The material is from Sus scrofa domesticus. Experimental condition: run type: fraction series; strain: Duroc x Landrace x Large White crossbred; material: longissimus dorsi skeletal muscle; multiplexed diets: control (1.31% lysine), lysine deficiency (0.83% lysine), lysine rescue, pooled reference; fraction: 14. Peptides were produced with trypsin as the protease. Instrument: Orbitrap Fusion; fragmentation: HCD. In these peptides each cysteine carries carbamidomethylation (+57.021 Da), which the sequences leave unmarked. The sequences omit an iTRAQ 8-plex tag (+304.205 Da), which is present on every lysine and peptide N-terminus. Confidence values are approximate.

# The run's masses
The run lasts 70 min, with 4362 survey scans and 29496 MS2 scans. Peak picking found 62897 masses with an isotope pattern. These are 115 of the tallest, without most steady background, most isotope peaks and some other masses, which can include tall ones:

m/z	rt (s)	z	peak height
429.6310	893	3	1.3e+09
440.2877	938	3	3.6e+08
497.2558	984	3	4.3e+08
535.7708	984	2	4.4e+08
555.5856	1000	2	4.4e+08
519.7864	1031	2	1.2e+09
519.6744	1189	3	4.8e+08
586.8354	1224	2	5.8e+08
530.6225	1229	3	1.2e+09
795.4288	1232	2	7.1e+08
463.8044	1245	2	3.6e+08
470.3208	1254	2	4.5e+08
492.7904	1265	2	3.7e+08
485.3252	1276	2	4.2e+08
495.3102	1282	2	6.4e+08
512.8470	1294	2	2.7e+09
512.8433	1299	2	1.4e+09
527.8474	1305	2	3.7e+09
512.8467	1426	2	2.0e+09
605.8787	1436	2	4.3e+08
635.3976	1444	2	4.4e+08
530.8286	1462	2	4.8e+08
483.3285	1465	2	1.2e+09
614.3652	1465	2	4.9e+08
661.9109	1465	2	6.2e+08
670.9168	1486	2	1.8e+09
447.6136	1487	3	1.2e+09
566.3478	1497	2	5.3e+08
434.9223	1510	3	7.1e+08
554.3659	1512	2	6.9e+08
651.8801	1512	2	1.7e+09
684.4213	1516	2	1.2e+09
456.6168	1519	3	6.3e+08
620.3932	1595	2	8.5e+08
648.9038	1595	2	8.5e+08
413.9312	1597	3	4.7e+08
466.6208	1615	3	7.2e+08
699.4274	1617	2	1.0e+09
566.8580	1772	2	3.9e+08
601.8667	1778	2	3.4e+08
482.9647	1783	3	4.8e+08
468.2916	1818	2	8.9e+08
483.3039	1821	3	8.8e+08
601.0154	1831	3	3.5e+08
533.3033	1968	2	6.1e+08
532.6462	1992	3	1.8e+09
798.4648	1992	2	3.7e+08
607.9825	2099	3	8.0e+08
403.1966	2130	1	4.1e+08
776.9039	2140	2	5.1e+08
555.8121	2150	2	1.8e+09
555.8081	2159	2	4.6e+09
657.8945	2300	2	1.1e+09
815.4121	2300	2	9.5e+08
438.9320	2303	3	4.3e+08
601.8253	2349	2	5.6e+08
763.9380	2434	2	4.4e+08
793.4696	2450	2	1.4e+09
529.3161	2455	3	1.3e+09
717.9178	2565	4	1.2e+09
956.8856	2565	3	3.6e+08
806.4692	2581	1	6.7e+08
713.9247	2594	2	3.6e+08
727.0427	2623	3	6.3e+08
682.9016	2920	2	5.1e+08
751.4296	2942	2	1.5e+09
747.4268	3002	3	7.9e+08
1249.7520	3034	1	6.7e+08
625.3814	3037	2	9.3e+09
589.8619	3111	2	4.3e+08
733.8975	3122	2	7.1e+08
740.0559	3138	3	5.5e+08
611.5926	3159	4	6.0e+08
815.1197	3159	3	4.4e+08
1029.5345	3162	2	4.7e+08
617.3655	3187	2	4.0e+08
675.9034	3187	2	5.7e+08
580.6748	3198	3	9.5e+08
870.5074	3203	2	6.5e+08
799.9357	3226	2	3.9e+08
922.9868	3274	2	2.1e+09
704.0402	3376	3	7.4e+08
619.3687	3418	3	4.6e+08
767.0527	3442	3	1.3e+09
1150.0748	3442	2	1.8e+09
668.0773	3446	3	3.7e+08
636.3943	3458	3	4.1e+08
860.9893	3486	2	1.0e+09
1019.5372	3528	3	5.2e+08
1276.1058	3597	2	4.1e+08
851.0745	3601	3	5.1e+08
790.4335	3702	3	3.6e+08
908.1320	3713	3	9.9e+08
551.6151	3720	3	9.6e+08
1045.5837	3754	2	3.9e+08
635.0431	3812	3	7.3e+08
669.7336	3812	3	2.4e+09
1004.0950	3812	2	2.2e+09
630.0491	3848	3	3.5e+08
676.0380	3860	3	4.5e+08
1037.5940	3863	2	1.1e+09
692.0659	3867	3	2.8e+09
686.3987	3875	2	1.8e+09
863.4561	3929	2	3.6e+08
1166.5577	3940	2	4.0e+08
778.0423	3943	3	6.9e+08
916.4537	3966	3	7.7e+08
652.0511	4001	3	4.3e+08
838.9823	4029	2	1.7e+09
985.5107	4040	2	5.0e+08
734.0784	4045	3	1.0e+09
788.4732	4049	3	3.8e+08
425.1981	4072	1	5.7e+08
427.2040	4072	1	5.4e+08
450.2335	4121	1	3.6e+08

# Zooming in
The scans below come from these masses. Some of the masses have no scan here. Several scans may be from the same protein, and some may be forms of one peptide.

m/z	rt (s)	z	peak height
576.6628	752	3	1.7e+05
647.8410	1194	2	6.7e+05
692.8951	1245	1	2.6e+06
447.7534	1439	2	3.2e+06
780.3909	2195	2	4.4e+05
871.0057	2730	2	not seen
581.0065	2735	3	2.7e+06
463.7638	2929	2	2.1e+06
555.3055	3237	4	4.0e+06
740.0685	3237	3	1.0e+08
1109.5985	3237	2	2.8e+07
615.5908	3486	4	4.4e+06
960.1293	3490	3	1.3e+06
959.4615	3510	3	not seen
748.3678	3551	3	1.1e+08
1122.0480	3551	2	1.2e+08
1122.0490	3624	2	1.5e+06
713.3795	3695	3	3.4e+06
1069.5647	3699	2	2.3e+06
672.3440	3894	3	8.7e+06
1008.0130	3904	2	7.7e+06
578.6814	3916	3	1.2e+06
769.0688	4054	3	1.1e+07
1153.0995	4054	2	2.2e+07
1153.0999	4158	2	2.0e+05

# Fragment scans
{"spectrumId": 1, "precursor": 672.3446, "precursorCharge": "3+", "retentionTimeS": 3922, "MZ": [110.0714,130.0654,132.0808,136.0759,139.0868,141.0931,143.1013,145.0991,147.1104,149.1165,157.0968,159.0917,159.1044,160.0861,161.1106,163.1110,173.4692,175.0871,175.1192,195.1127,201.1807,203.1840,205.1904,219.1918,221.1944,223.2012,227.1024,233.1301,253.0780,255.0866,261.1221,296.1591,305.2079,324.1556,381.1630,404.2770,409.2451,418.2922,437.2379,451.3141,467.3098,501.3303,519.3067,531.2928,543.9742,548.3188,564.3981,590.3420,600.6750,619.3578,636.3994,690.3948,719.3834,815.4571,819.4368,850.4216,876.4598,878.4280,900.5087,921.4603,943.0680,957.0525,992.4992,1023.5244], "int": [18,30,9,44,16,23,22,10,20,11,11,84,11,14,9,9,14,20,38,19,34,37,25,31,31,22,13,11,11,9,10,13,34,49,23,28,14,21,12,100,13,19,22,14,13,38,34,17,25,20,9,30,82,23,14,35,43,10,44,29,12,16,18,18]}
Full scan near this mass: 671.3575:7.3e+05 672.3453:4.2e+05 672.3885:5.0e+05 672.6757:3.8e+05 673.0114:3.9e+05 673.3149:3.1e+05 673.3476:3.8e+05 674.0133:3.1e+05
Peak assignments: y1 +R 175.1192 | y4 +PYL 548.3188 | y5 +A 619.3578 | y6 +A 690.3948 | y7 +E 819.4368 | y8 +G 876.4598 | y9 +F 1023.5244 | b1 +V 404.2770 | b2 +D 519.3067 | b3 +A 590.3420 | b4 +E 719.3834 | b5 +M 850.4216 | b6 +A 921.4603 | b7 +A 992.4992 | y4-NH3 531.2928 | imm. Y 136.0759
Top hit: VDAEMAAFGEAAPYLR 0.99

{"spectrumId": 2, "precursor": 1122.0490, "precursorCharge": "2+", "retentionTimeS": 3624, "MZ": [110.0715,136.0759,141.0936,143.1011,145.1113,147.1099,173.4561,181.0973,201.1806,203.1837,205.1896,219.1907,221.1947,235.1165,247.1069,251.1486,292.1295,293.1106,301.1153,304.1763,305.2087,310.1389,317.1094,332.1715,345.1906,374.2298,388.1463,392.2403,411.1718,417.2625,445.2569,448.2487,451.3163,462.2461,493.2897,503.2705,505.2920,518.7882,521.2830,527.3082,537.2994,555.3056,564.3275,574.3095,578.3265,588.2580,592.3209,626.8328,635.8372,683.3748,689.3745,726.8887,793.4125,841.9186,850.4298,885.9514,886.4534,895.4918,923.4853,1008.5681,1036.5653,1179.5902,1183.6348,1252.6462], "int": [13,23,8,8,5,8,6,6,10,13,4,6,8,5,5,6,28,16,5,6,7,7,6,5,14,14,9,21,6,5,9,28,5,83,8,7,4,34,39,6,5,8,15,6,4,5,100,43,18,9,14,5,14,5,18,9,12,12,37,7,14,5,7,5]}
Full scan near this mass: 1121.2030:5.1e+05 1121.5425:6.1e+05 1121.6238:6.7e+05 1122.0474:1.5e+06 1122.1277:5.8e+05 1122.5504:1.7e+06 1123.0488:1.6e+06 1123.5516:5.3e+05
Peak assignments: y2 +QY 310.1389 | b1 +S 392.2403 | b2 +E 521.2830 | b3 +A 592.3209 | b4 +P 689.3745 | b6 +PH 923.4853 | b7 +I 1036.5653 | b8 +F 1183.6348 | b9 2+ +S 635.8372 | b12 2+ +ISD 793.4125 | b13 2+ +N 850.4298 | b14 2+ +A 885.9514 | y2-H2O 292.1295 | y2-NH3 293.1106 | b2-H2O 503.2705 | b3-H2O 574.3095 | b9-H2O 1252.6462 | b9-H2O 2+ 626.8328 | b10-H2O 2+ 683.3748 | b11-H2O 2+ 726.8887 | b13-NH3 2+ 841.9186 | a2 493.2897 | a3 564.3275 | a6 895.4918 | a7 1008.5681 | internal-PH 235.1165 | internal-HI 251.1486 | internal-DNA 301.1153 | internal-SDN 317.1094 | internal-PPH 332.1715 | internal-SDNA 388.1463 | internal-PPHI 445.2569 | imm. H 110.0715 | imm. Y 136.0759 | intact tag 305.2087 | b14 2+ M+1 886.4534
Top hit: SEAPPHIFSISDNAYQY 0.99

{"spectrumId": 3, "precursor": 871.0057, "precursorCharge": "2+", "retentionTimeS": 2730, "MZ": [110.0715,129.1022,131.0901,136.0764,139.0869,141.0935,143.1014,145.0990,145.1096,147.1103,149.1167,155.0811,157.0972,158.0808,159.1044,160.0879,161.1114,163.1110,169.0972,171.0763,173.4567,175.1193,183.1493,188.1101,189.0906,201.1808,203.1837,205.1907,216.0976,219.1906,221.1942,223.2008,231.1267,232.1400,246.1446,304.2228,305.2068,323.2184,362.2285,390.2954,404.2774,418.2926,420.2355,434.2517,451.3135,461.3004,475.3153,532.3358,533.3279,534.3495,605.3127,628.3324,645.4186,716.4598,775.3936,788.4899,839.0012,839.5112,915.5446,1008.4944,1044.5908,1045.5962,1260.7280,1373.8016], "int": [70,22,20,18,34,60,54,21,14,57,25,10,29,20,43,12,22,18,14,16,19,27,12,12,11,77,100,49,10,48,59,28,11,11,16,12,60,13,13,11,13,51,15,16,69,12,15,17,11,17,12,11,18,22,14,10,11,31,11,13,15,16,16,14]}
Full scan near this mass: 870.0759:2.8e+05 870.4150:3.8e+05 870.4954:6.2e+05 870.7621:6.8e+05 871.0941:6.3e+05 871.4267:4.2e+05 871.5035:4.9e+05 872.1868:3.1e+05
Peak assignments: y1 +K 451.3135 | b1 +I 418.2926 | b2 +G 475.3153 | b3 +G 532.3358 | b4 +L 645.4186 | b5 +A 716.4598 | b7 +AQ 915.5446 | b8 +E 1044.5908 | y2-CH4SO 534.3495 | a1 390.2954 | precursor-CH4SO 2+ 839.0012 | b8 M+1 1045.5962
Top hit: IGGLAAQEVM(ox)K 0.90

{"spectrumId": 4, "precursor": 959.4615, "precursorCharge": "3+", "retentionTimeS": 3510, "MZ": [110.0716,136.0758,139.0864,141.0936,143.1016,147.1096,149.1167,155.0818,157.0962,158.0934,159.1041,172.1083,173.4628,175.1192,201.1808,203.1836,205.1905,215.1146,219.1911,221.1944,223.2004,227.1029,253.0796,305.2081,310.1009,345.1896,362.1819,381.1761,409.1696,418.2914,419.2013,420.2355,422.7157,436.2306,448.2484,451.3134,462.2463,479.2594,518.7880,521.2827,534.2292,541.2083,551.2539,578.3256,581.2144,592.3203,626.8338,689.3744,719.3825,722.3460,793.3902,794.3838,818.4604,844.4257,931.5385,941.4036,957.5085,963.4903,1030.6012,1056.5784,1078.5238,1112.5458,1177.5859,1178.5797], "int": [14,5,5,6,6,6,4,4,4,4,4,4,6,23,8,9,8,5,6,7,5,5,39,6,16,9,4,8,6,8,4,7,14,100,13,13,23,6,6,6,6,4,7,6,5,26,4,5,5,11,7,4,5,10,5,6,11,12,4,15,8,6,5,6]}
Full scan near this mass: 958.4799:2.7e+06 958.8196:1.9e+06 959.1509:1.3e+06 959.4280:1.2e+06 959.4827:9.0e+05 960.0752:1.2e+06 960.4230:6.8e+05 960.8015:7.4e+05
Peak assignments: y1 +R 175.1192 | b2 +SE 521.2827 | b3 +A 592.3203 | b4 +P 689.3744 | b6 2+ +PH 462.2463 | b7 2+ +I 518.7880 | y1-NH3 158.0934 | b9-H2O 2+ 626.8338 | imm. H 110.0716 | imm. Y 136.0758
Top hit: SEAPPHIFSISDNAYQYM(ox)LTDR via the M+1 peak 0.55; alternatively SEAPPHIFSISDN(deam)AYQYM(ox)LTDR 0.10

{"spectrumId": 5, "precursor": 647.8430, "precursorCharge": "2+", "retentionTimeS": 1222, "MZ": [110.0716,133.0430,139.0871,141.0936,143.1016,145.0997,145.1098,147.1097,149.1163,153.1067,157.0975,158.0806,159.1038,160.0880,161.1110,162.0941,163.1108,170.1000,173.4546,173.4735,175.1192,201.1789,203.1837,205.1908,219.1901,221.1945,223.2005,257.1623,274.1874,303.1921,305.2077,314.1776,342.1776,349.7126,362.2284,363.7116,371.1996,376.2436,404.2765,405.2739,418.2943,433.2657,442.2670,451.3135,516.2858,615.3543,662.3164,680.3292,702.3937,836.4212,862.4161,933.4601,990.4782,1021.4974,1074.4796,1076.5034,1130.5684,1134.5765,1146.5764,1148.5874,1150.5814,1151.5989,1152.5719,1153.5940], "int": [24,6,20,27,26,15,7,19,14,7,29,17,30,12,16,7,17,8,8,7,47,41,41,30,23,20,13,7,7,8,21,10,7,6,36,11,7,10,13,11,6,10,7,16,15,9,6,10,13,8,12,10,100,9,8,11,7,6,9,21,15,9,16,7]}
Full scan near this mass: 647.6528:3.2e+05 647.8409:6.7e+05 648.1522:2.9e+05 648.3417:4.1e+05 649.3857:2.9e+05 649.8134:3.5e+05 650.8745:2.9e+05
Peak assignments: y1 +R 175.1192 | y2 +V 274.1874 | y5 +GAN 516.2858 | y6 +V 615.3543 | y7 +S 702.3937 | y8 +C 862.4161 | y9 +A 933.4601 | b1 +G 362.2284 | b2 +A 433.2657 | b4 +CS 680.3292 | b6 +VG 836.4212 | b8 +AN 1021.4974 | y2-NH3 257.1623 | y3-NH3 371.1996 | b4-H2O 662.3164 | a2 405.2739 | internal-VGAN 342.1776 | imm. C(cam) 133.0430
Top hit: GACSVGANVR 0.99

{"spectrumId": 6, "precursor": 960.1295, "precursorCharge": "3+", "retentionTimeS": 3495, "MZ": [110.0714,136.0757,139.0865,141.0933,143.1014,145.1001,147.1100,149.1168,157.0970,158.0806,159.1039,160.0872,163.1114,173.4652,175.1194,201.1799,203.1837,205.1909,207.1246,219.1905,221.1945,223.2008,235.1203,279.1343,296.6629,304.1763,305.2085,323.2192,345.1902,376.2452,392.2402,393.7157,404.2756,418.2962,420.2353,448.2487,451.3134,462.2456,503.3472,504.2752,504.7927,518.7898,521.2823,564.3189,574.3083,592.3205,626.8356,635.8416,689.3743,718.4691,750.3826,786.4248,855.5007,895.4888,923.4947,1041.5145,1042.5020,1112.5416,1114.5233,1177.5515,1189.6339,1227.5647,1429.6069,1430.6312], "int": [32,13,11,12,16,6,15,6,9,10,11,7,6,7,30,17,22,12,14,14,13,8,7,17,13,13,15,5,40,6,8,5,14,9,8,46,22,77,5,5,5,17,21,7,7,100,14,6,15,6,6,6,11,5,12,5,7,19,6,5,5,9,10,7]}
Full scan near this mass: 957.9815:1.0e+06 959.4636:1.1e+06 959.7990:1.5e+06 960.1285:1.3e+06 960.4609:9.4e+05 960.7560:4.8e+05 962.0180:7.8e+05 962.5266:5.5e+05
Peak assignments: y1 +R 175.1194 | y4 +LTD 504.2752 | b1 +S 392.2402 | b2 +E 521.2823 | b3 +A 592.3205 | b4 +P 689.3743 | b5 +P 786.4248 | b6 +H 923.4947 | b6 2+ 462.2456 | b7 2+ +I 518.7898 | b9 2+ +FS 635.8416 | b3-H2O 574.3083 | b9-H2O 2+ 626.8356 | b18-H2O 2+ 1177.5515 | a3 564.3189 | a6 895.4888 | imm. H 110.0714 | imm. Y 136.0757 | intact tag 305.2085
Top hit: SEAPPHIFSISDNAYQYM(ox)LTDR via the M+3 peak 0.60; alternatively SEAPPHIFSISDN(deam)AYQYM(ox)LTDR via the M+2 peak 0.15; alternatively SEAPPHIFSISDNAYQ(deam)YM(ox)LTDR via the M+2 peak 0.10

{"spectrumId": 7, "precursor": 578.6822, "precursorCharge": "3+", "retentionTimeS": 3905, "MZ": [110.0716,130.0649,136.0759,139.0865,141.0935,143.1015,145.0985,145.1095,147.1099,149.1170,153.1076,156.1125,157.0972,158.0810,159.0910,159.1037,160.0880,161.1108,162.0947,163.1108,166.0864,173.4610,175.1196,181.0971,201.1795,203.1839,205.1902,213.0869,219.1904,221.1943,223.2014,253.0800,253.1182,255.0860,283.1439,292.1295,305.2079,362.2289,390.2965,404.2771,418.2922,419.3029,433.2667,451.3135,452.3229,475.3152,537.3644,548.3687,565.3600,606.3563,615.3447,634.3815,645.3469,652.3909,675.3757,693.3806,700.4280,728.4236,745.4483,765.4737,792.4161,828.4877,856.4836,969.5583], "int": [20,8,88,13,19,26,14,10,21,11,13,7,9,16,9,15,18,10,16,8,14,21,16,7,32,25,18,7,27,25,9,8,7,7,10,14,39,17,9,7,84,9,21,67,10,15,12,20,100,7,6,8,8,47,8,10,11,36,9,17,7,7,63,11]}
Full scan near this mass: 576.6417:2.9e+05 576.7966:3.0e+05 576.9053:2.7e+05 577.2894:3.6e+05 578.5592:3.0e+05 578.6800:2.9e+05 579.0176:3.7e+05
Peak assignments: y1 +K 451.3135 | y3 +SN 652.3909 | y4 +L 765.4737 | b1 +I 418.2922 | b2 +F 565.3600 | b3 +Y 728.4236 | b4 +Q 856.4836 | b5 +I 969.5583 | y3-H2O 634.3815 | a1 390.2965 | a2 537.3644 | a3 700.4280 | a4 828.4877 | internal-YQ 292.1295 | imm. Y 136.0759 | intact tag 305.2079
Top hit: IFYQILSNK 0.99

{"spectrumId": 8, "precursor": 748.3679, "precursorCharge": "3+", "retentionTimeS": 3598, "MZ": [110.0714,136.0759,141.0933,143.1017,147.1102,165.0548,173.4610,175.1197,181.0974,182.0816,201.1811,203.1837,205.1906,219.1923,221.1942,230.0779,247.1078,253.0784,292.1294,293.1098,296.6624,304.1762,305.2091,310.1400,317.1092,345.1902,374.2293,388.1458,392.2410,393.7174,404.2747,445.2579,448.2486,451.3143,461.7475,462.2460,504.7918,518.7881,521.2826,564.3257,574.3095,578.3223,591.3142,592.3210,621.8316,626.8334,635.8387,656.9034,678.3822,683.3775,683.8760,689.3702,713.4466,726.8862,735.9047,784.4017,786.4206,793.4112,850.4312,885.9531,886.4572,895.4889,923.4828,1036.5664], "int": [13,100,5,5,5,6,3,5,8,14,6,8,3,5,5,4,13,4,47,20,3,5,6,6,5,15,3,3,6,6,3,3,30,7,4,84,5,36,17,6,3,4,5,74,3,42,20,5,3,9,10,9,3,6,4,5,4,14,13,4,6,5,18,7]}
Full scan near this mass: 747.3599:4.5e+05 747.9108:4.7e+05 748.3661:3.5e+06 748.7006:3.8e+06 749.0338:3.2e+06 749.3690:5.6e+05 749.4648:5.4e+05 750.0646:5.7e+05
Same neutral mass as scan 2, in a different charge state and at about the same time. The peaks in common include scan 2's b4, b6, b7, b9 2+, b12 2+, b13 2+, b14 2+ and y2.
Peak assignments: y1 +Y 182.0816 | y2 +Q 310.1400 | b1 +S 392.2410 | b2 +E 521.2826 | b3 +A 592.3210 | b4 +P 689.3702 | b5 +P 786.4206 | b6 +H 923.4828 | b6 2+ 462.2460 | b7 +I 1036.5664 | b7 2+ 518.7881 | b9 2+ +FS 635.8387 | b11 2+ +IS 735.9047 | b12 2+ +D 793.4112 | b13 2+ +N 850.4312 | b14 2+ +A 885.9531 | y2-H2O 292.1294 | y2-NH3 293.1098 | b3-H2O 574.3095 | b9-H2O 2+ 626.8334 | b10-H2O 2+ 683.3775 | b11-H2O 2+ 726.8862 | b12-H2O 2+ 784.4017 | a3 564.3257 | a6 895.4889 | internal-DN 230.0779 | internal-SDN 317.1092 | internal-SDNA 388.1458 | imm. H 110.0714 | imm. Y 136.0759 | intact tag 305.2091 | b10-H2O 2+ M+1 683.8760 | b14 2+ M+1 886.4572
Top hit: SEAPPHIFSISDNAYQY 0.99

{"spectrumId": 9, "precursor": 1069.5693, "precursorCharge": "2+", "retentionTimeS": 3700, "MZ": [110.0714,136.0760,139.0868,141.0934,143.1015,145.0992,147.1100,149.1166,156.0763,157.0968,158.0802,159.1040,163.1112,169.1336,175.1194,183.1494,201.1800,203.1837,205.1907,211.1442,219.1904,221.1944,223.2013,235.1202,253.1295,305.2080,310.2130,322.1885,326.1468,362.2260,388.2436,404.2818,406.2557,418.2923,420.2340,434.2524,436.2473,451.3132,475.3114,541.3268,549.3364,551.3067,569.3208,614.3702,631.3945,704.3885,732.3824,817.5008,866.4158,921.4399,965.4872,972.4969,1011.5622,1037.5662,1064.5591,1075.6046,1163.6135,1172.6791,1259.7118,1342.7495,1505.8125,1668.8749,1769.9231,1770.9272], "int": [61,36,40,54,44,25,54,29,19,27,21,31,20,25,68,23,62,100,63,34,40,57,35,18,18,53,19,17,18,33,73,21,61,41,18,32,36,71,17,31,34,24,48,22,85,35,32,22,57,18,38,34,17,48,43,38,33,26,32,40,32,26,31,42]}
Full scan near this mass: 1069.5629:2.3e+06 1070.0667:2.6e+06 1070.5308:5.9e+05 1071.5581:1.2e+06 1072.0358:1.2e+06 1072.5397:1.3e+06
Peak assignments: y1 +R 175.1194 | y2 +F 322.1885 | y5 +PIV 631.3945 | y7 +SV 817.5008 | y11 1172.6791 | y12 +S 1259.7118 | b1 +T 406.2557 | b2 +Y 569.3208 | b3 +Y 732.3824 | y5-NH3 614.3702 | y10-H2O 2+ 549.3364 | y13-CH4SO 1342.7495 | y14-CH4SO 1505.8125 | y15-CH4SO 1668.8749 | b2-H2O 551.3067 | a2 541.3268 | a3 704.3885 | precursor-CH4SO 2+ 1037.5662 | internal-VPI 310.2130 | imm. Y 136.0760
Top hit: TYYM(ox)SGGLQSVPIVFR 0.99

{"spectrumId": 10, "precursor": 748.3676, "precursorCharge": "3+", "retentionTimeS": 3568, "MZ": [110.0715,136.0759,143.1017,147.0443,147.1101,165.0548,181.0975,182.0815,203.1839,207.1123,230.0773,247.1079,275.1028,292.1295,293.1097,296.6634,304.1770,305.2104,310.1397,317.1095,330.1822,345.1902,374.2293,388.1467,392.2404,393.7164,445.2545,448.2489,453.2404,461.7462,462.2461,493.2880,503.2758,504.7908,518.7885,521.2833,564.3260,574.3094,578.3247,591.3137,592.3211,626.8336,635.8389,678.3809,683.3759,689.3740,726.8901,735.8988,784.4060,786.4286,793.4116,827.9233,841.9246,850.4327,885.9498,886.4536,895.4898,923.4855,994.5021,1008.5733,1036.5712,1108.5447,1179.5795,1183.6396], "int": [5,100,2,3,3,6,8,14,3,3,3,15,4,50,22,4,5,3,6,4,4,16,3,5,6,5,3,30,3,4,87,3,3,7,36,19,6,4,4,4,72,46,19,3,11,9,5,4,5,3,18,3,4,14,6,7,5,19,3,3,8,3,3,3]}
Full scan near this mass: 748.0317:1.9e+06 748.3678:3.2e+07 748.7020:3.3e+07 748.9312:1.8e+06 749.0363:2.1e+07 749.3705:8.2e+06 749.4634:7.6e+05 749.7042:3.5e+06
The same precursor as scan 8 and at about the same time. The peaks in common include scan 8's b7 2+, b9 2+, b11 2+, b12 2+, b13 2+, b14 2+, y1 and y2.
Peak assignments: y1 +Y 182.0815 | y2 +Q 310.1397 | b1 +S 392.2404 | b2 +E 521.2833 | b3 +A 592.3211 | b4 +P 689.3740 | b5 +P 786.4286 | b6 +H 923.4855 | b6 2+ 462.2461 | b7 +I 1036.5712 | b7 2+ 518.7885 | b8 +F 1183.6396 | b9 2+ +S 635.8389 | b11 2+ +IS 735.8988 | b12 2+ +D 793.4116 | b13 2+ +N 850.4327 | b14 2+ +A 885.9498 | y2-H2O 292.1295 | y2-NH3 293.1097 | b2-H2O 503.2758 | b3-H2O 574.3094 | b6-H2O 2+ 453.2404 | b9-H2O 2+ 626.8336 | b10-H2O 2+ 683.3759 | b11-H2O 2+ 726.8901 | b12-H2O 2+ 784.4060 | b13-NH3 2+ 841.9246 | a2 493.2880 | a3 564.3260 | a6 895.4898 | a7 1008.5733 | internal-DN 230.0773 | internal-SDN 317.1095 | internal-SDNA 388.1467 | internal-PPHI 445.2545 | imm. H 110.0715 | imm. Y 136.0759 | intact tag 305.2104 | b14 2+ M+1 886.4536
Top hit: SEAPPHIFSISDNAYQY 0.99

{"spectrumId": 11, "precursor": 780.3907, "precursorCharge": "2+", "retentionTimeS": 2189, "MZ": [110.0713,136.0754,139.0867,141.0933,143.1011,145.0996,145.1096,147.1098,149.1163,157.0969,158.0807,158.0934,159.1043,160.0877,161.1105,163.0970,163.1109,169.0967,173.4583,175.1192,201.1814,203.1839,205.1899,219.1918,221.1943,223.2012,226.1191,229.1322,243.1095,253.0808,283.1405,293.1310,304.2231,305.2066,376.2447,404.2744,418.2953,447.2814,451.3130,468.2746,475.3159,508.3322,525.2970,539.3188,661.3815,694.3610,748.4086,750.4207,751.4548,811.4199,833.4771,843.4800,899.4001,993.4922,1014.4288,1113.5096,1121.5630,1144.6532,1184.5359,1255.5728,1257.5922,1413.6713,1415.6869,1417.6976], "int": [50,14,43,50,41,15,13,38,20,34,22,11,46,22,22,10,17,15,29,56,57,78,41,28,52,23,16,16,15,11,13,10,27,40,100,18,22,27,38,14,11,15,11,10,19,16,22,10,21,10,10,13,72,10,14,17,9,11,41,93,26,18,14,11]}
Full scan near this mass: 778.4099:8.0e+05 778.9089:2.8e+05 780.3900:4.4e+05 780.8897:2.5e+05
Peak assignments: y1 +R 175.1192 | y7 899.4001 | y8 +D 1014.4288 | y9 +V 1113.5096 | y10 +A 1184.5359 | b1 +A 376.2447 | b2 +A 447.2814 | b4 +VD 661.3815 | b5 +S 748.4086 | b7 +MN 993.4922 | b8 +Q 1121.5630 | y1-NH3 158.0934 | imm. Y 136.0754
Top hit: AAVDSMNQYTR 0.99

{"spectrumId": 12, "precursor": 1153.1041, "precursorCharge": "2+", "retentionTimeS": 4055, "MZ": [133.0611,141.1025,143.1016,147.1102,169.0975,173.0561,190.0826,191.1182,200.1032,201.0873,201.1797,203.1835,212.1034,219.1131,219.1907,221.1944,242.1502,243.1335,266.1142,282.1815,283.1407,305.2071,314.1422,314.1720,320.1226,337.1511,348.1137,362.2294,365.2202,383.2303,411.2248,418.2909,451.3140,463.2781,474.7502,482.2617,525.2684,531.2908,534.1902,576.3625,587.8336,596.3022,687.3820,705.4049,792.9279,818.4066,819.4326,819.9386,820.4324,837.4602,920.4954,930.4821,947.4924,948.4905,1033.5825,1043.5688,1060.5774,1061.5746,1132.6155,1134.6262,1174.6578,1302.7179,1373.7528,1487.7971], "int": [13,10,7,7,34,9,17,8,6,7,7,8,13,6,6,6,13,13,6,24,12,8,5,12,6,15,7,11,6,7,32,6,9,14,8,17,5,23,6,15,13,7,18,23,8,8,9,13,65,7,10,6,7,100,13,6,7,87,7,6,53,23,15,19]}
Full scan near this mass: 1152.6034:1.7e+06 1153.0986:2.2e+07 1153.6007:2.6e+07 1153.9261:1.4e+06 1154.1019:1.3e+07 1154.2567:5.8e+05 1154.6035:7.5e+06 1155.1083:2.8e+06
Peak assignments: y1 +N 133.0611 | y2 +G 190.0826 | y3 +F 337.1511 | y8 818.4066 | b1 +G 362.2294 | b2 +T 463.2781 | b3 +L 576.3625 | b4 +E 705.4049 | b5 +D 820.4324 | b6 +Q 948.4905 | b7 +I 1061.5746 | b8 +I 1174.6578 | b9 +Q 1302.7179 | b10 +A 1373.7528 | b11 +N 1487.7971 | y2-NH3 173.0561 | y3-NH3 320.1226 | b6-H2O 930.4821 | b7-H2O 1043.5688 | a6 920.4954 | a7 1033.5825 | internal-PA-CO 141.1025 | internal-PA 169.0975 | internal-AF-CO 191.1182 | internal-QA 200.1032 | internal-EA 201.0873 | internal-NP 212.1034 | internal-AF 219.1131 | internal-QI 242.1502 | internal-LE 243.1335 | internal-PAL 282.1815 | internal-ANP 283.1407 | internal-QAN 314.1422 | internal-ALE 314.1720 | internal-PALE 411.2248 | internal-PALEA 482.2617
Top hit: GTLEDQIIQANPALEAFGN 0.99

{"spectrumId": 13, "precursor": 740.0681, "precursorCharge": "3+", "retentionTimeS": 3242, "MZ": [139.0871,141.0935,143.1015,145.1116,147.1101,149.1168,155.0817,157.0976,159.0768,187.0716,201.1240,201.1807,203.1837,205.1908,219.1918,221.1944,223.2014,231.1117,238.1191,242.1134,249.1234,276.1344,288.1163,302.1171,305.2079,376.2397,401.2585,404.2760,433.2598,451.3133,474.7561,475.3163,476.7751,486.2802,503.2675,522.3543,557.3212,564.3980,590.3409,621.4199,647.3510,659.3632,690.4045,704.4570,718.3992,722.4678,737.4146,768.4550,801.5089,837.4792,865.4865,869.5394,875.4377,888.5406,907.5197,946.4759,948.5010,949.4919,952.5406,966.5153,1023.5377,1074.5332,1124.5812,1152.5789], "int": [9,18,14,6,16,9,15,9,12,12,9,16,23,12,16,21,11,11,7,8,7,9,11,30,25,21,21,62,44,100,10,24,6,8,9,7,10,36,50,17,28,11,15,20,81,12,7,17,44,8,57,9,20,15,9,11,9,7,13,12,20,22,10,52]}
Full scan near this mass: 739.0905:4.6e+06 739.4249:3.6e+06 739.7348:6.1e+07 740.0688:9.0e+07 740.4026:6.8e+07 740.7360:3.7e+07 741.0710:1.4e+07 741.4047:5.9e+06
Peak assignments: y1 +K 451.3133 | y2 +I 564.3980 | y3 +G 621.4199 | y4 +T 722.4678 | y5 +F 869.5394 | b4 659.3632 | b6 +TD 875.4377 | b7 +A 946.4759 | b8 +Q 1074.5332 | y4-H2O 704.4570 | internal-TDA 288.1163
Top hit: AGPETDAQFQFTGIK 0.99

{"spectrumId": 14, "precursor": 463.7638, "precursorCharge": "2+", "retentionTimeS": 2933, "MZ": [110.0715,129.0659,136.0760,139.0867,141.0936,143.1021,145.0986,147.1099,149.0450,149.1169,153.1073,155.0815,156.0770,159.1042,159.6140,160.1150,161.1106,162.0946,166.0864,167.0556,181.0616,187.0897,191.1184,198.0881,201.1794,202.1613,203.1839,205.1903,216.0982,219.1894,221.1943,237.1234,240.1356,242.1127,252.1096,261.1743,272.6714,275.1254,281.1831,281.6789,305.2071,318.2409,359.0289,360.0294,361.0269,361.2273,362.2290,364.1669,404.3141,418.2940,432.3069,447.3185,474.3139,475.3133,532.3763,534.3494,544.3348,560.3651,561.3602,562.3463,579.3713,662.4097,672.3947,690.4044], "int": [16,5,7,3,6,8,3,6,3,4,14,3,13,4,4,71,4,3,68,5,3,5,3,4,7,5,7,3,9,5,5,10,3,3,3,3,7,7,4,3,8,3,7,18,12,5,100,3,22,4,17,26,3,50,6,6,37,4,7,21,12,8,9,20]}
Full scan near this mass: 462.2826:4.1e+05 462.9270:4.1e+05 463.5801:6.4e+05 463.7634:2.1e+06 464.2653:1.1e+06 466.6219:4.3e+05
Peak assignments: y1 +F 166.0864 | y2 +A 237.1234 | b1 +L 418.2940 | b2 +G 475.3133 | b5 +GTG 690.4044 | b5-H2O 672.3947 | a2 447.3185 | a5 662.4097 | internal-GGT-H2O 198.0881 | internal-GGT 216.0982
Top hit: LGGTGAF 0.85

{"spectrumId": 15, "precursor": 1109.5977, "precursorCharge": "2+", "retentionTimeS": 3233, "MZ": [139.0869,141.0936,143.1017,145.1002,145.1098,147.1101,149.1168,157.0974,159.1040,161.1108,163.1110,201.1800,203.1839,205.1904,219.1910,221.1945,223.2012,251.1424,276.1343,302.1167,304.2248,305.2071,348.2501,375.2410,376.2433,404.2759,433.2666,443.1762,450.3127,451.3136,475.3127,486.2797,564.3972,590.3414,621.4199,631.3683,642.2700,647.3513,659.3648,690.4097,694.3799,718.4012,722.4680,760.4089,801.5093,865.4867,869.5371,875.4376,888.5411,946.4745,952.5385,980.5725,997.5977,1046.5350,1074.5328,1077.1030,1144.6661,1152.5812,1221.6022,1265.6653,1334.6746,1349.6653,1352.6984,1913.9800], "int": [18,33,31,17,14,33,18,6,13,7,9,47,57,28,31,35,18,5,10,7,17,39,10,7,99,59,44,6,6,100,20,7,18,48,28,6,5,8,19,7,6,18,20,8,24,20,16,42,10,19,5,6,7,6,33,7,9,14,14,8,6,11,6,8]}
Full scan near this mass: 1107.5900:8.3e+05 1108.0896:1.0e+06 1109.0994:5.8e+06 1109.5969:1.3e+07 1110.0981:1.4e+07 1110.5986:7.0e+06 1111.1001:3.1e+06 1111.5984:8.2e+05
The same neutral mass as scan 13, in a different charge state and at about the same time. Shared peaks include that scan's b6, b7, b8, y1, y2, y3, y4 and y5.
Peak assignments: y1 +K 451.3136 | y2 +I 564.3972 | y3 +G 621.4199 | y4 +T 722.4680 | y5 +F 869.5371 | y6 +Q 997.5977 | y7 +F 1144.6661 | b1 +A 376.2433 | b2 +G 433.2666 | b4 +PE 659.3648 | b5 +T 760.4089 | b6 +D 875.4376 | b7 +A 946.4745 | b8 +Q 1074.5328 | b9 +F 1221.6022 | b10 +Q 1349.6653 | y6-NH3 980.5725 | a1 348.2501 | a4 631.3683 | a8 1046.5350 | internal-PETD 443.1762 | internal-PETDAQ 642.2700
Top hit: AGPETDAQFQFTGIK 0.99

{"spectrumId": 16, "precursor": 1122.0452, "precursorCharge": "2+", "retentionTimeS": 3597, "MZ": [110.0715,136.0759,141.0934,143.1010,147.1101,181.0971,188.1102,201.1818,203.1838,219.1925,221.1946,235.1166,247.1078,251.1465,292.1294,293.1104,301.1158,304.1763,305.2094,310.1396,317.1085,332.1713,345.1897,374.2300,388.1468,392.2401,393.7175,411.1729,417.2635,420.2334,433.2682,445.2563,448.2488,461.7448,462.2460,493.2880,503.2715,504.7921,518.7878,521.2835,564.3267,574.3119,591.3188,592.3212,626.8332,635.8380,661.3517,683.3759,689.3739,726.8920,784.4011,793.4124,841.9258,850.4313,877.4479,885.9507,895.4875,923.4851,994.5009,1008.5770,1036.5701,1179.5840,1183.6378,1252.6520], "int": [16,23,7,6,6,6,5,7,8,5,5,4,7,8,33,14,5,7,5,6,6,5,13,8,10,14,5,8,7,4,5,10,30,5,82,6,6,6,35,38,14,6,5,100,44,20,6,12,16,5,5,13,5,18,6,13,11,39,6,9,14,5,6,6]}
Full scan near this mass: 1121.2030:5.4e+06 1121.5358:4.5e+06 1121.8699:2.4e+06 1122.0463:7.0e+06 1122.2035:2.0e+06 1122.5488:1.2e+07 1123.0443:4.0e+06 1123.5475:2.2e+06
Same neutral mass as scan 10, in a different charge state and at about the same time. Shared peaks include that scan's b6, b7, b8, b9 2+, b12 2+, b13 2+, b14 2+ and y2.
Peak assignments: y2 +QY 310.1396 | b1 +S 392.2401 | b2 +E 521.2835 | b3 +A 592.3212 | b4 +P 689.3739 | b6 +PH 923.4851 | b7 +I 1036.5701 | b8 +F 1183.6378 | b9 2+ +S 635.8380 | b12 2+ +ISD 793.4124 | b13 2+ +N 850.4313 | b14 2+ +A 885.9507 | y2-H2O 292.1294 | y2-NH3 293.1104 | b2-H2O 503.2715 | b3-H2O 574.3119 | b9-H2O 1252.6520 | b9-H2O 2+ 626.8332 | b10-H2O 2+ 683.3759 | b11-H2O 2+ 726.8920 | b12-H2O 2+ 784.4011 | b13-NH3 2+ 841.9258 | a2 493.2880 | a3 564.3267 | a6 895.4875 | a7 1008.5770 | internal-PH 235.1166 | internal-DNA 301.1158 | internal-SDN 317.1085 | internal-PPH 332.1713 | internal-SDNA 388.1468 | internal-PPHI 445.2563 | imm. H 110.0715 | imm. Y 136.0759 | intact tag 305.2094
Top hit: SEAPPHIFSISDNAYQY 0.99

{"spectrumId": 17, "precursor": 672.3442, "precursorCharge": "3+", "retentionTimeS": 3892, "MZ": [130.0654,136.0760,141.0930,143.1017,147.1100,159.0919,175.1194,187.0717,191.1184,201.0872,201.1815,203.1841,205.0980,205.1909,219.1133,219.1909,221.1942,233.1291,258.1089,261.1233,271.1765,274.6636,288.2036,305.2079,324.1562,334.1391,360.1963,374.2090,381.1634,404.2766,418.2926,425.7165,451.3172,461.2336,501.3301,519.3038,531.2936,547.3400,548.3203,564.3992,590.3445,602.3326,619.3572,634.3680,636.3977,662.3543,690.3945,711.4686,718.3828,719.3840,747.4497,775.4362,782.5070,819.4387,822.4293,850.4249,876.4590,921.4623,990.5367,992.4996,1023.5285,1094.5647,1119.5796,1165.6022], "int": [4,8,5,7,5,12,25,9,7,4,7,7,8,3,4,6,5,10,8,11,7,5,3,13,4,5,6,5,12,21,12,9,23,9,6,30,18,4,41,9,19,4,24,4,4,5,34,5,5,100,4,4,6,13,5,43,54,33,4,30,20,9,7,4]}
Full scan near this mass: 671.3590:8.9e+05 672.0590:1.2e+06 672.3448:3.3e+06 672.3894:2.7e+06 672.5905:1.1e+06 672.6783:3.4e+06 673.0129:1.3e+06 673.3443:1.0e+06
The same precursor as scan 1. Shared peaks include scan 1's b7, y1, y4, y5, y6, y7, y8 and y9.
Peak assignments: y1 +R 175.1194 | y2 +L 288.2036 | y4 +PY 548.3203 | y4 2+ 274.6636 | y5 +A 619.3572 | y6 +A 690.3945 | y7 +E 819.4387 | y8 +G 876.4590 | y9 +F 1023.5285 | y10 +A 1094.5647 | y11 +A 1165.6022 | b2 +VD 519.3038 | b3 +A 590.3445 | b4 +E 719.3840 | b5 +M 850.4249 | b6 +A 921.4623 | b7 +A 992.4996 | y2-NH3 271.1765 | y4-NH3 531.2936 | y5-NH3 602.3326 | a5 822.4293 | internal-DA 187.0717 | internal-AF-CO 191.1184 | internal-AE 201.0872 | internal-FG 205.0980 | internal-AF 219.1133 | internal-PY-CO 233.1291 | internal-GEA 258.1089 | internal-PY 261.1233 | internal-FGE 334.1391 | internal-PYL 374.2090 | imm. Y 136.0760
Top hit: VDAEMAAFGEAAPYLR 0.99

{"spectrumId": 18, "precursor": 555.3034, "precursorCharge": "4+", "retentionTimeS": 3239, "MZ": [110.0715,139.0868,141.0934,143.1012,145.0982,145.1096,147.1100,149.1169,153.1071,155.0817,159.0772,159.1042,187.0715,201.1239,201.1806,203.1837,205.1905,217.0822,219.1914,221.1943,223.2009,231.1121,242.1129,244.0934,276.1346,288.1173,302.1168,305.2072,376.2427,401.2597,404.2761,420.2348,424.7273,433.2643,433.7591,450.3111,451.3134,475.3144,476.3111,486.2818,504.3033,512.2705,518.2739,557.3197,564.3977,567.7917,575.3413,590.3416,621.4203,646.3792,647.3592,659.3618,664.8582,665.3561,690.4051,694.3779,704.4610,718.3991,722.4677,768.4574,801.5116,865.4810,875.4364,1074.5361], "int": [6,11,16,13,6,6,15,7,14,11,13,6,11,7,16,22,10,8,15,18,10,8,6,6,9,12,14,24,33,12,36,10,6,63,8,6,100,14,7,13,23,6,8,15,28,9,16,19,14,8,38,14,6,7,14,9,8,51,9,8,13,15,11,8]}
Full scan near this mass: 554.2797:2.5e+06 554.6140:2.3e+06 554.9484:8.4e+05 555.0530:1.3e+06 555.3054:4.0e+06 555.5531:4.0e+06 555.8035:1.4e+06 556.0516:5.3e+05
Same neutral mass as scan 13, in a different charge state and at about the same time. The peaks in common include that scan's b4, b6, b8, y1, y2, y3 and y4.
Peak assignments: y1 +K 451.3134 | y2 +I 564.3977 | y3 +G 621.4203 | y4 +T 722.4677 | b1 +A 376.2427 | b2 +G 433.2643 | b4 +PE 659.3618 | b6 +TD 875.4364 | b8 +AQ 1074.5361 | y4-H2O 704.4610 | internal-TDA 288.1173
Top hit: AGPETDAQFQFTGIK 0.99

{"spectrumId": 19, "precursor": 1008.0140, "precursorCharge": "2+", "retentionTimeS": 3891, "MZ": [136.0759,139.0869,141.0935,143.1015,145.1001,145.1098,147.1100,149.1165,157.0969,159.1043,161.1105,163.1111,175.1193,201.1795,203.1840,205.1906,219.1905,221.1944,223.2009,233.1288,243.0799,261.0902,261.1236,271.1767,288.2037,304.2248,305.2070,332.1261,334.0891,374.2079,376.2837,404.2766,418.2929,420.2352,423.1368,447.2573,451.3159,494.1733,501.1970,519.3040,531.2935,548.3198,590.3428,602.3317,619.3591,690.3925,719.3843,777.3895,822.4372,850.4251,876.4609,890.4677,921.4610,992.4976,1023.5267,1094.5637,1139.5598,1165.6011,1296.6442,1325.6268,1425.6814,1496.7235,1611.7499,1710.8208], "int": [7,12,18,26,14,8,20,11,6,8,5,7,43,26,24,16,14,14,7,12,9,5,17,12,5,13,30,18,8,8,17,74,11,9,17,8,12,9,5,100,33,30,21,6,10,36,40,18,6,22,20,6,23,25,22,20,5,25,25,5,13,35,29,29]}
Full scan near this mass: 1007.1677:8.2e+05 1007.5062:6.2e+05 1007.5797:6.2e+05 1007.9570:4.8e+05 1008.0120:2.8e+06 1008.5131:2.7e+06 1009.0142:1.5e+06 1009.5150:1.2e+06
Same neutral mass as scan 1, at another charge. Shared peaks include that scan's b6, b7, y1, y4, y5, y6, y8 and y9.
Peak assignments: y1 +R 175.1193 | y2 +L 288.2037 | y4 +PY 548.3198 | y5 +A 619.3591 | y6 +A 690.3925 | y8 +GE 876.4609 | y9 +F 1023.5267 | y10 +A 1094.5637 | y11 +A 1165.6011 | y12 +M 1296.6442 | y13 +E 1425.6814 | y14 +A 1496.7235 | y15 +D 1611.7499 | b1 +V 404.2766 | b2 +D 519.3040 | b3 +A 590.3428 | b4 +E 719.3843 | b5 +M 850.4251 | b6 +A 921.4610 | b7 +A 992.4976 | b8 +F 1139.5598 | b10 +GE 1325.6268 | y2-NH3 271.1767 | y4-NH3 531.2935 | y5-NH3 602.3317 | a1 376.2837 | a5 822.4372 | internal-PY-CO 233.1288 | internal-EM-H2O 243.0799 | internal-EM 261.0902 | internal-PY 261.1236 | internal-AEM 332.1261 | internal-PYL 374.2079 | imm. Y 136.0759
Top hit: VDAEMAAFGEAAPYLR 0.99

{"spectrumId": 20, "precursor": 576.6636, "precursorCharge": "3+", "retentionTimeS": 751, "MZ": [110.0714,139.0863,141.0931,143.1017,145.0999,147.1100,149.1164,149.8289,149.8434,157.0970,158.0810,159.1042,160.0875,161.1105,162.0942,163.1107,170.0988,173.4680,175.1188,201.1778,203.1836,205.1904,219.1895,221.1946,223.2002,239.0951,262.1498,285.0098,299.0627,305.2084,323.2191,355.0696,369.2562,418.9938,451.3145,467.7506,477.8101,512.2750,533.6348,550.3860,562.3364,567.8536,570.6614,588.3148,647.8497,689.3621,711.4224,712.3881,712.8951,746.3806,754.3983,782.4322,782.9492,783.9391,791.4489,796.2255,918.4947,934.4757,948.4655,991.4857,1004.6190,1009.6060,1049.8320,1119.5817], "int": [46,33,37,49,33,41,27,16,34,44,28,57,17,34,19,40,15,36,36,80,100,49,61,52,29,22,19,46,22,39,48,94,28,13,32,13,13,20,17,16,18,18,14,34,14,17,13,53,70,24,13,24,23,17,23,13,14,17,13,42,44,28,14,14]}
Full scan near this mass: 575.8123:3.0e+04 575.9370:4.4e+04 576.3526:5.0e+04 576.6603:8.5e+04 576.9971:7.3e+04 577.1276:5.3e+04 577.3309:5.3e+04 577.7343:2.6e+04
Peak assignments: y1 +R 175.1188 | y2 +S 262.1498 | y5 +PQT 588.3148 | y6 +T 689.3621 | y7 +G 746.3806 | y9 +ST 934.4757 | y10 +G 991.4857 | b1 2+ +K 369.2562 | b6-NH3 2+ 562.3364 | precursor-H2O 3+ 570.6614
Top hit: KGSTGTPQTSR 0.90

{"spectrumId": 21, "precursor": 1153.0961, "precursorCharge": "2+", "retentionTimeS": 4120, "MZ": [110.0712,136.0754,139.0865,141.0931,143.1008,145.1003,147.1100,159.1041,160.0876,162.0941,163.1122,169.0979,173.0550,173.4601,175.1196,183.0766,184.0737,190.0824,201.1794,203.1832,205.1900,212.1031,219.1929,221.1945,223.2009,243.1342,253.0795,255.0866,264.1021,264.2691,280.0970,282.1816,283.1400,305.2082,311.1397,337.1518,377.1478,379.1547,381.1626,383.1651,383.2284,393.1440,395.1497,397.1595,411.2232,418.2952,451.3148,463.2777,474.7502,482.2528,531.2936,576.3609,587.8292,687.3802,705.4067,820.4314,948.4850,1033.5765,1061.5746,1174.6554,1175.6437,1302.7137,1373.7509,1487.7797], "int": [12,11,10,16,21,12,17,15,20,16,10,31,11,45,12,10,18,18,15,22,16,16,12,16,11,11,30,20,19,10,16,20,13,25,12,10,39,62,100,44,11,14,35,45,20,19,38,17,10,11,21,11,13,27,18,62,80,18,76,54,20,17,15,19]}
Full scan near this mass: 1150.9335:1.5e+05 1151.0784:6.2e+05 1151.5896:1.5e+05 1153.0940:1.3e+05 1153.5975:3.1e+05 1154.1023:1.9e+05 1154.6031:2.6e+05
Same precursor as scan 12. Shared peaks include that scan's b6, b7, b8, b9, b10, b11, y2 and y3.
Peak assignments: y2 +GN 190.0824 | y3 +F 337.1518 | b2 +GT 463.2777 | b3 +L 576.3609 | b4 +E 705.4067 | b5 +D 820.4314 | b6 +Q 948.4850 | b7 +I 1061.5746 | b8 +I 1174.6554 | b9 +Q 1302.7137 | b10 +A 1373.7509 | b11 +N 1487.7797 | y2-NH3 173.0550 | a7 1033.5765 | internal-PAL 282.1816 | internal-ANP 283.1400 | internal-PALE 411.2232
Top hit: GTLEDQIIQANPALEAFGN 0.99

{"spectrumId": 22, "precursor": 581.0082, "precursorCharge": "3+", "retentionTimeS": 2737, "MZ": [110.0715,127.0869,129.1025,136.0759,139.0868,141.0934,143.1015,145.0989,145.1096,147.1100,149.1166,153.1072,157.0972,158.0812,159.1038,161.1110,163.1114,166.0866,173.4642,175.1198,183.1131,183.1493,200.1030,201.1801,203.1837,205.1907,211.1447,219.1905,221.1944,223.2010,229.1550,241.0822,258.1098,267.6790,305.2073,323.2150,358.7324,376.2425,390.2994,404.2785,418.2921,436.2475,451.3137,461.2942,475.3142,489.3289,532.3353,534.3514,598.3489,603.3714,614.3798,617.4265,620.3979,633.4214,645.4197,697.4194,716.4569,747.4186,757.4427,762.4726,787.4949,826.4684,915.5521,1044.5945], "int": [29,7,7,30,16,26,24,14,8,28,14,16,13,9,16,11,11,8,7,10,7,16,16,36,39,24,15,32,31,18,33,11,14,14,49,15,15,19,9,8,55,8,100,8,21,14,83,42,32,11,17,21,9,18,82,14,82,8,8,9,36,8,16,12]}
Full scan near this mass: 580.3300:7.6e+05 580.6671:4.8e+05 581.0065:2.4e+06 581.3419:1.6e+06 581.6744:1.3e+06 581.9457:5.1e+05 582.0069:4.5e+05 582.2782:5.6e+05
Same neutral mass as scan 3, at another charge and at about the same time. The peaks in common include that scan's b1, b2, b3, b4, b5, b7, b8 and y1.
Peak assignments: y1 +K 451.3137 | y2 +M(ox) 598.3489 | y3 +V 697.4194 | y4 +E 826.4684 | b1 +I 418.2921 | b2 +G 475.3142 | b3 +G 532.3353 | b4 +L 645.4197 | b5 +A 716.4569 | b6 +A 787.4949 | b7 +Q 915.5521 | b8 +E 1044.5945 | y2-CH4SO 534.3514 | y3-CH4SO 633.4214 | a1 390.2994 | a4 617.4265
Top hit: IGGLAAQEVM(ox)K 0.99

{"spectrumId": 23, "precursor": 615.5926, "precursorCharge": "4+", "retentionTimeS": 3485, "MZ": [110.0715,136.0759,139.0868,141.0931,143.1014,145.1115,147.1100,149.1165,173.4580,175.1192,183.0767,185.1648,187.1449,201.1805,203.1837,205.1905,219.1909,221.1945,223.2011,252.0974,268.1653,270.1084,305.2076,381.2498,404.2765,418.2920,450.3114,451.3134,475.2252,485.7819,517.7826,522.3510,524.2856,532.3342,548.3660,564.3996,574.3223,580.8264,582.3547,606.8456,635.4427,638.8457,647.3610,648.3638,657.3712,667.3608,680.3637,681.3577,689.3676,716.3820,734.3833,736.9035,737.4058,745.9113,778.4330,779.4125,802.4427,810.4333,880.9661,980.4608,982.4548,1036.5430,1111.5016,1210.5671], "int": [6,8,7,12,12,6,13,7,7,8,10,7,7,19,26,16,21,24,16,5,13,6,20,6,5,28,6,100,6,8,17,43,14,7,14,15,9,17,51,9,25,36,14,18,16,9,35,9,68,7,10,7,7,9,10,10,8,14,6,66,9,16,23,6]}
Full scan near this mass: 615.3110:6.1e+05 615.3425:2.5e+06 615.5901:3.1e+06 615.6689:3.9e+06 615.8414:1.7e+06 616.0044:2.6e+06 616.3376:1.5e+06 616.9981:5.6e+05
Peak assignments: y1 +K 451.3134 | y2 +M 582.3547 | b6 2+ 517.7826 | b7 2+ +I 574.3223 | b8 2+ +E 638.8457 | b9 2+ +T 689.3676 | b10 2+ +I 745.9113 | b11 2+ +E 810.4333 | y9-H2O 2+ 647.3610 | b9-H2O 2+ 680.3637 | b10-H2O 2+ 736.9035 | b10-NH3 2+ 737.4058
Top hit: TIRPM(ox)DIETIEASVMK via the M+1 peak 0.80; alternatively TIRP(ox)MDIETIEASVMK via the M+1 peak 0.20

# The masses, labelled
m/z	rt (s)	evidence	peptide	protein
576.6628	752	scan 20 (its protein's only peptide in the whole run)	KGSTGTPQTSR	KIAA1217 (A0A8D1K6K5) (rests on one peptide)
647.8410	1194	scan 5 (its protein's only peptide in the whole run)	GACSVGANVR	Tubulin-specific chaperone D (A0A481B9W3) (rests on one peptide)
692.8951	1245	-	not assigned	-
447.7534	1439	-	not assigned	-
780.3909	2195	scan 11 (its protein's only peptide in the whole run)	AAVDSMNQYTR	KYAT3 (rests on one peptide)
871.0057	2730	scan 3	IGGLAAQEVM(ox)K	UBA1
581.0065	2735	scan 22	IGGLAAQEVM(ox)K	UBA1
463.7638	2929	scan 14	LGGTGAF	Migration and invasion enhancer 1 (A0A8D0WUE3)
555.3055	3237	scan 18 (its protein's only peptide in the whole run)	AGPETDAQFQFTGIK	ATP5MK (rests on one peptide)
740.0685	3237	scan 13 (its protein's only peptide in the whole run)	AGPETDAQFQFTGIK	ATP5MK (rests on one peptide)
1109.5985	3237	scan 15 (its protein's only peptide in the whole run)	AGPETDAQFQFTGIK	ATP5MK (rests on one peptide)
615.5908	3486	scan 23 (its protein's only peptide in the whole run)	TIRPM(ox)DIETIEASVMK via the M+1 peak (site uncertain)	PDHB (rests on one peptide)
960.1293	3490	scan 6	SEAPPHIFSISDNAYQYM(ox)LTDR via the M+3 peak (uncertain)	MYH7
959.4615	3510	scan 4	SEAPPHIFSISDNAYQYM(ox)LTDR via the M+1 peak (uncertain)	MYH7, if the peptide is right
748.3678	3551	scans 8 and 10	SEAPPHIFSISDNAYQY	MYH7
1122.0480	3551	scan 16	SEAPPHIFSISDNAYQY	MYH7
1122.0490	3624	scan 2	SEAPPHIFSISDNAYQY	MYH7
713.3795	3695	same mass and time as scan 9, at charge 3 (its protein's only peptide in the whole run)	TYYM(ox)SGGLQSVPIVFR	PDHB (rests on one peptide)
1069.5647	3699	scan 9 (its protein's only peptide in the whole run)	TYYM(ox)SGGLQSVPIVFR	PDHB (rests on one peptide)
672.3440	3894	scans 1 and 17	VDAEMAAFGEAAPYLR	MYH7
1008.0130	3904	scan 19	VDAEMAAFGEAAPYLR	MYH7
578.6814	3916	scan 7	IFYQILSNK	MYH7
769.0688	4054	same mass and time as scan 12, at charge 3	GTLEDQIIQANPALEAFGN	MYH7
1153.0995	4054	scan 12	GTLEDQIIQANPALEAFGN	MYH7
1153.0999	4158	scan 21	GTLEDQIIQANPALEAFGN	MYH7

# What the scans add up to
- Scans 1, 2, 6, 7, 8, 10, 12, 16, 17, 19 and 21: 5 peptides of Myosin-7 (MYH7, P79293). These scans cover residues 2-17, 148-169, 214-232 and 285-293 of its 1935 residues. Scan 4 may belong here too.
- Scans 9 and 23: 2 peptides of Pyruvate dehydrogenase E1 component subunit beta (PDHB, A0A8D1B2N4). These scans cover residues 131-146 and 271-286 of its 363 residues.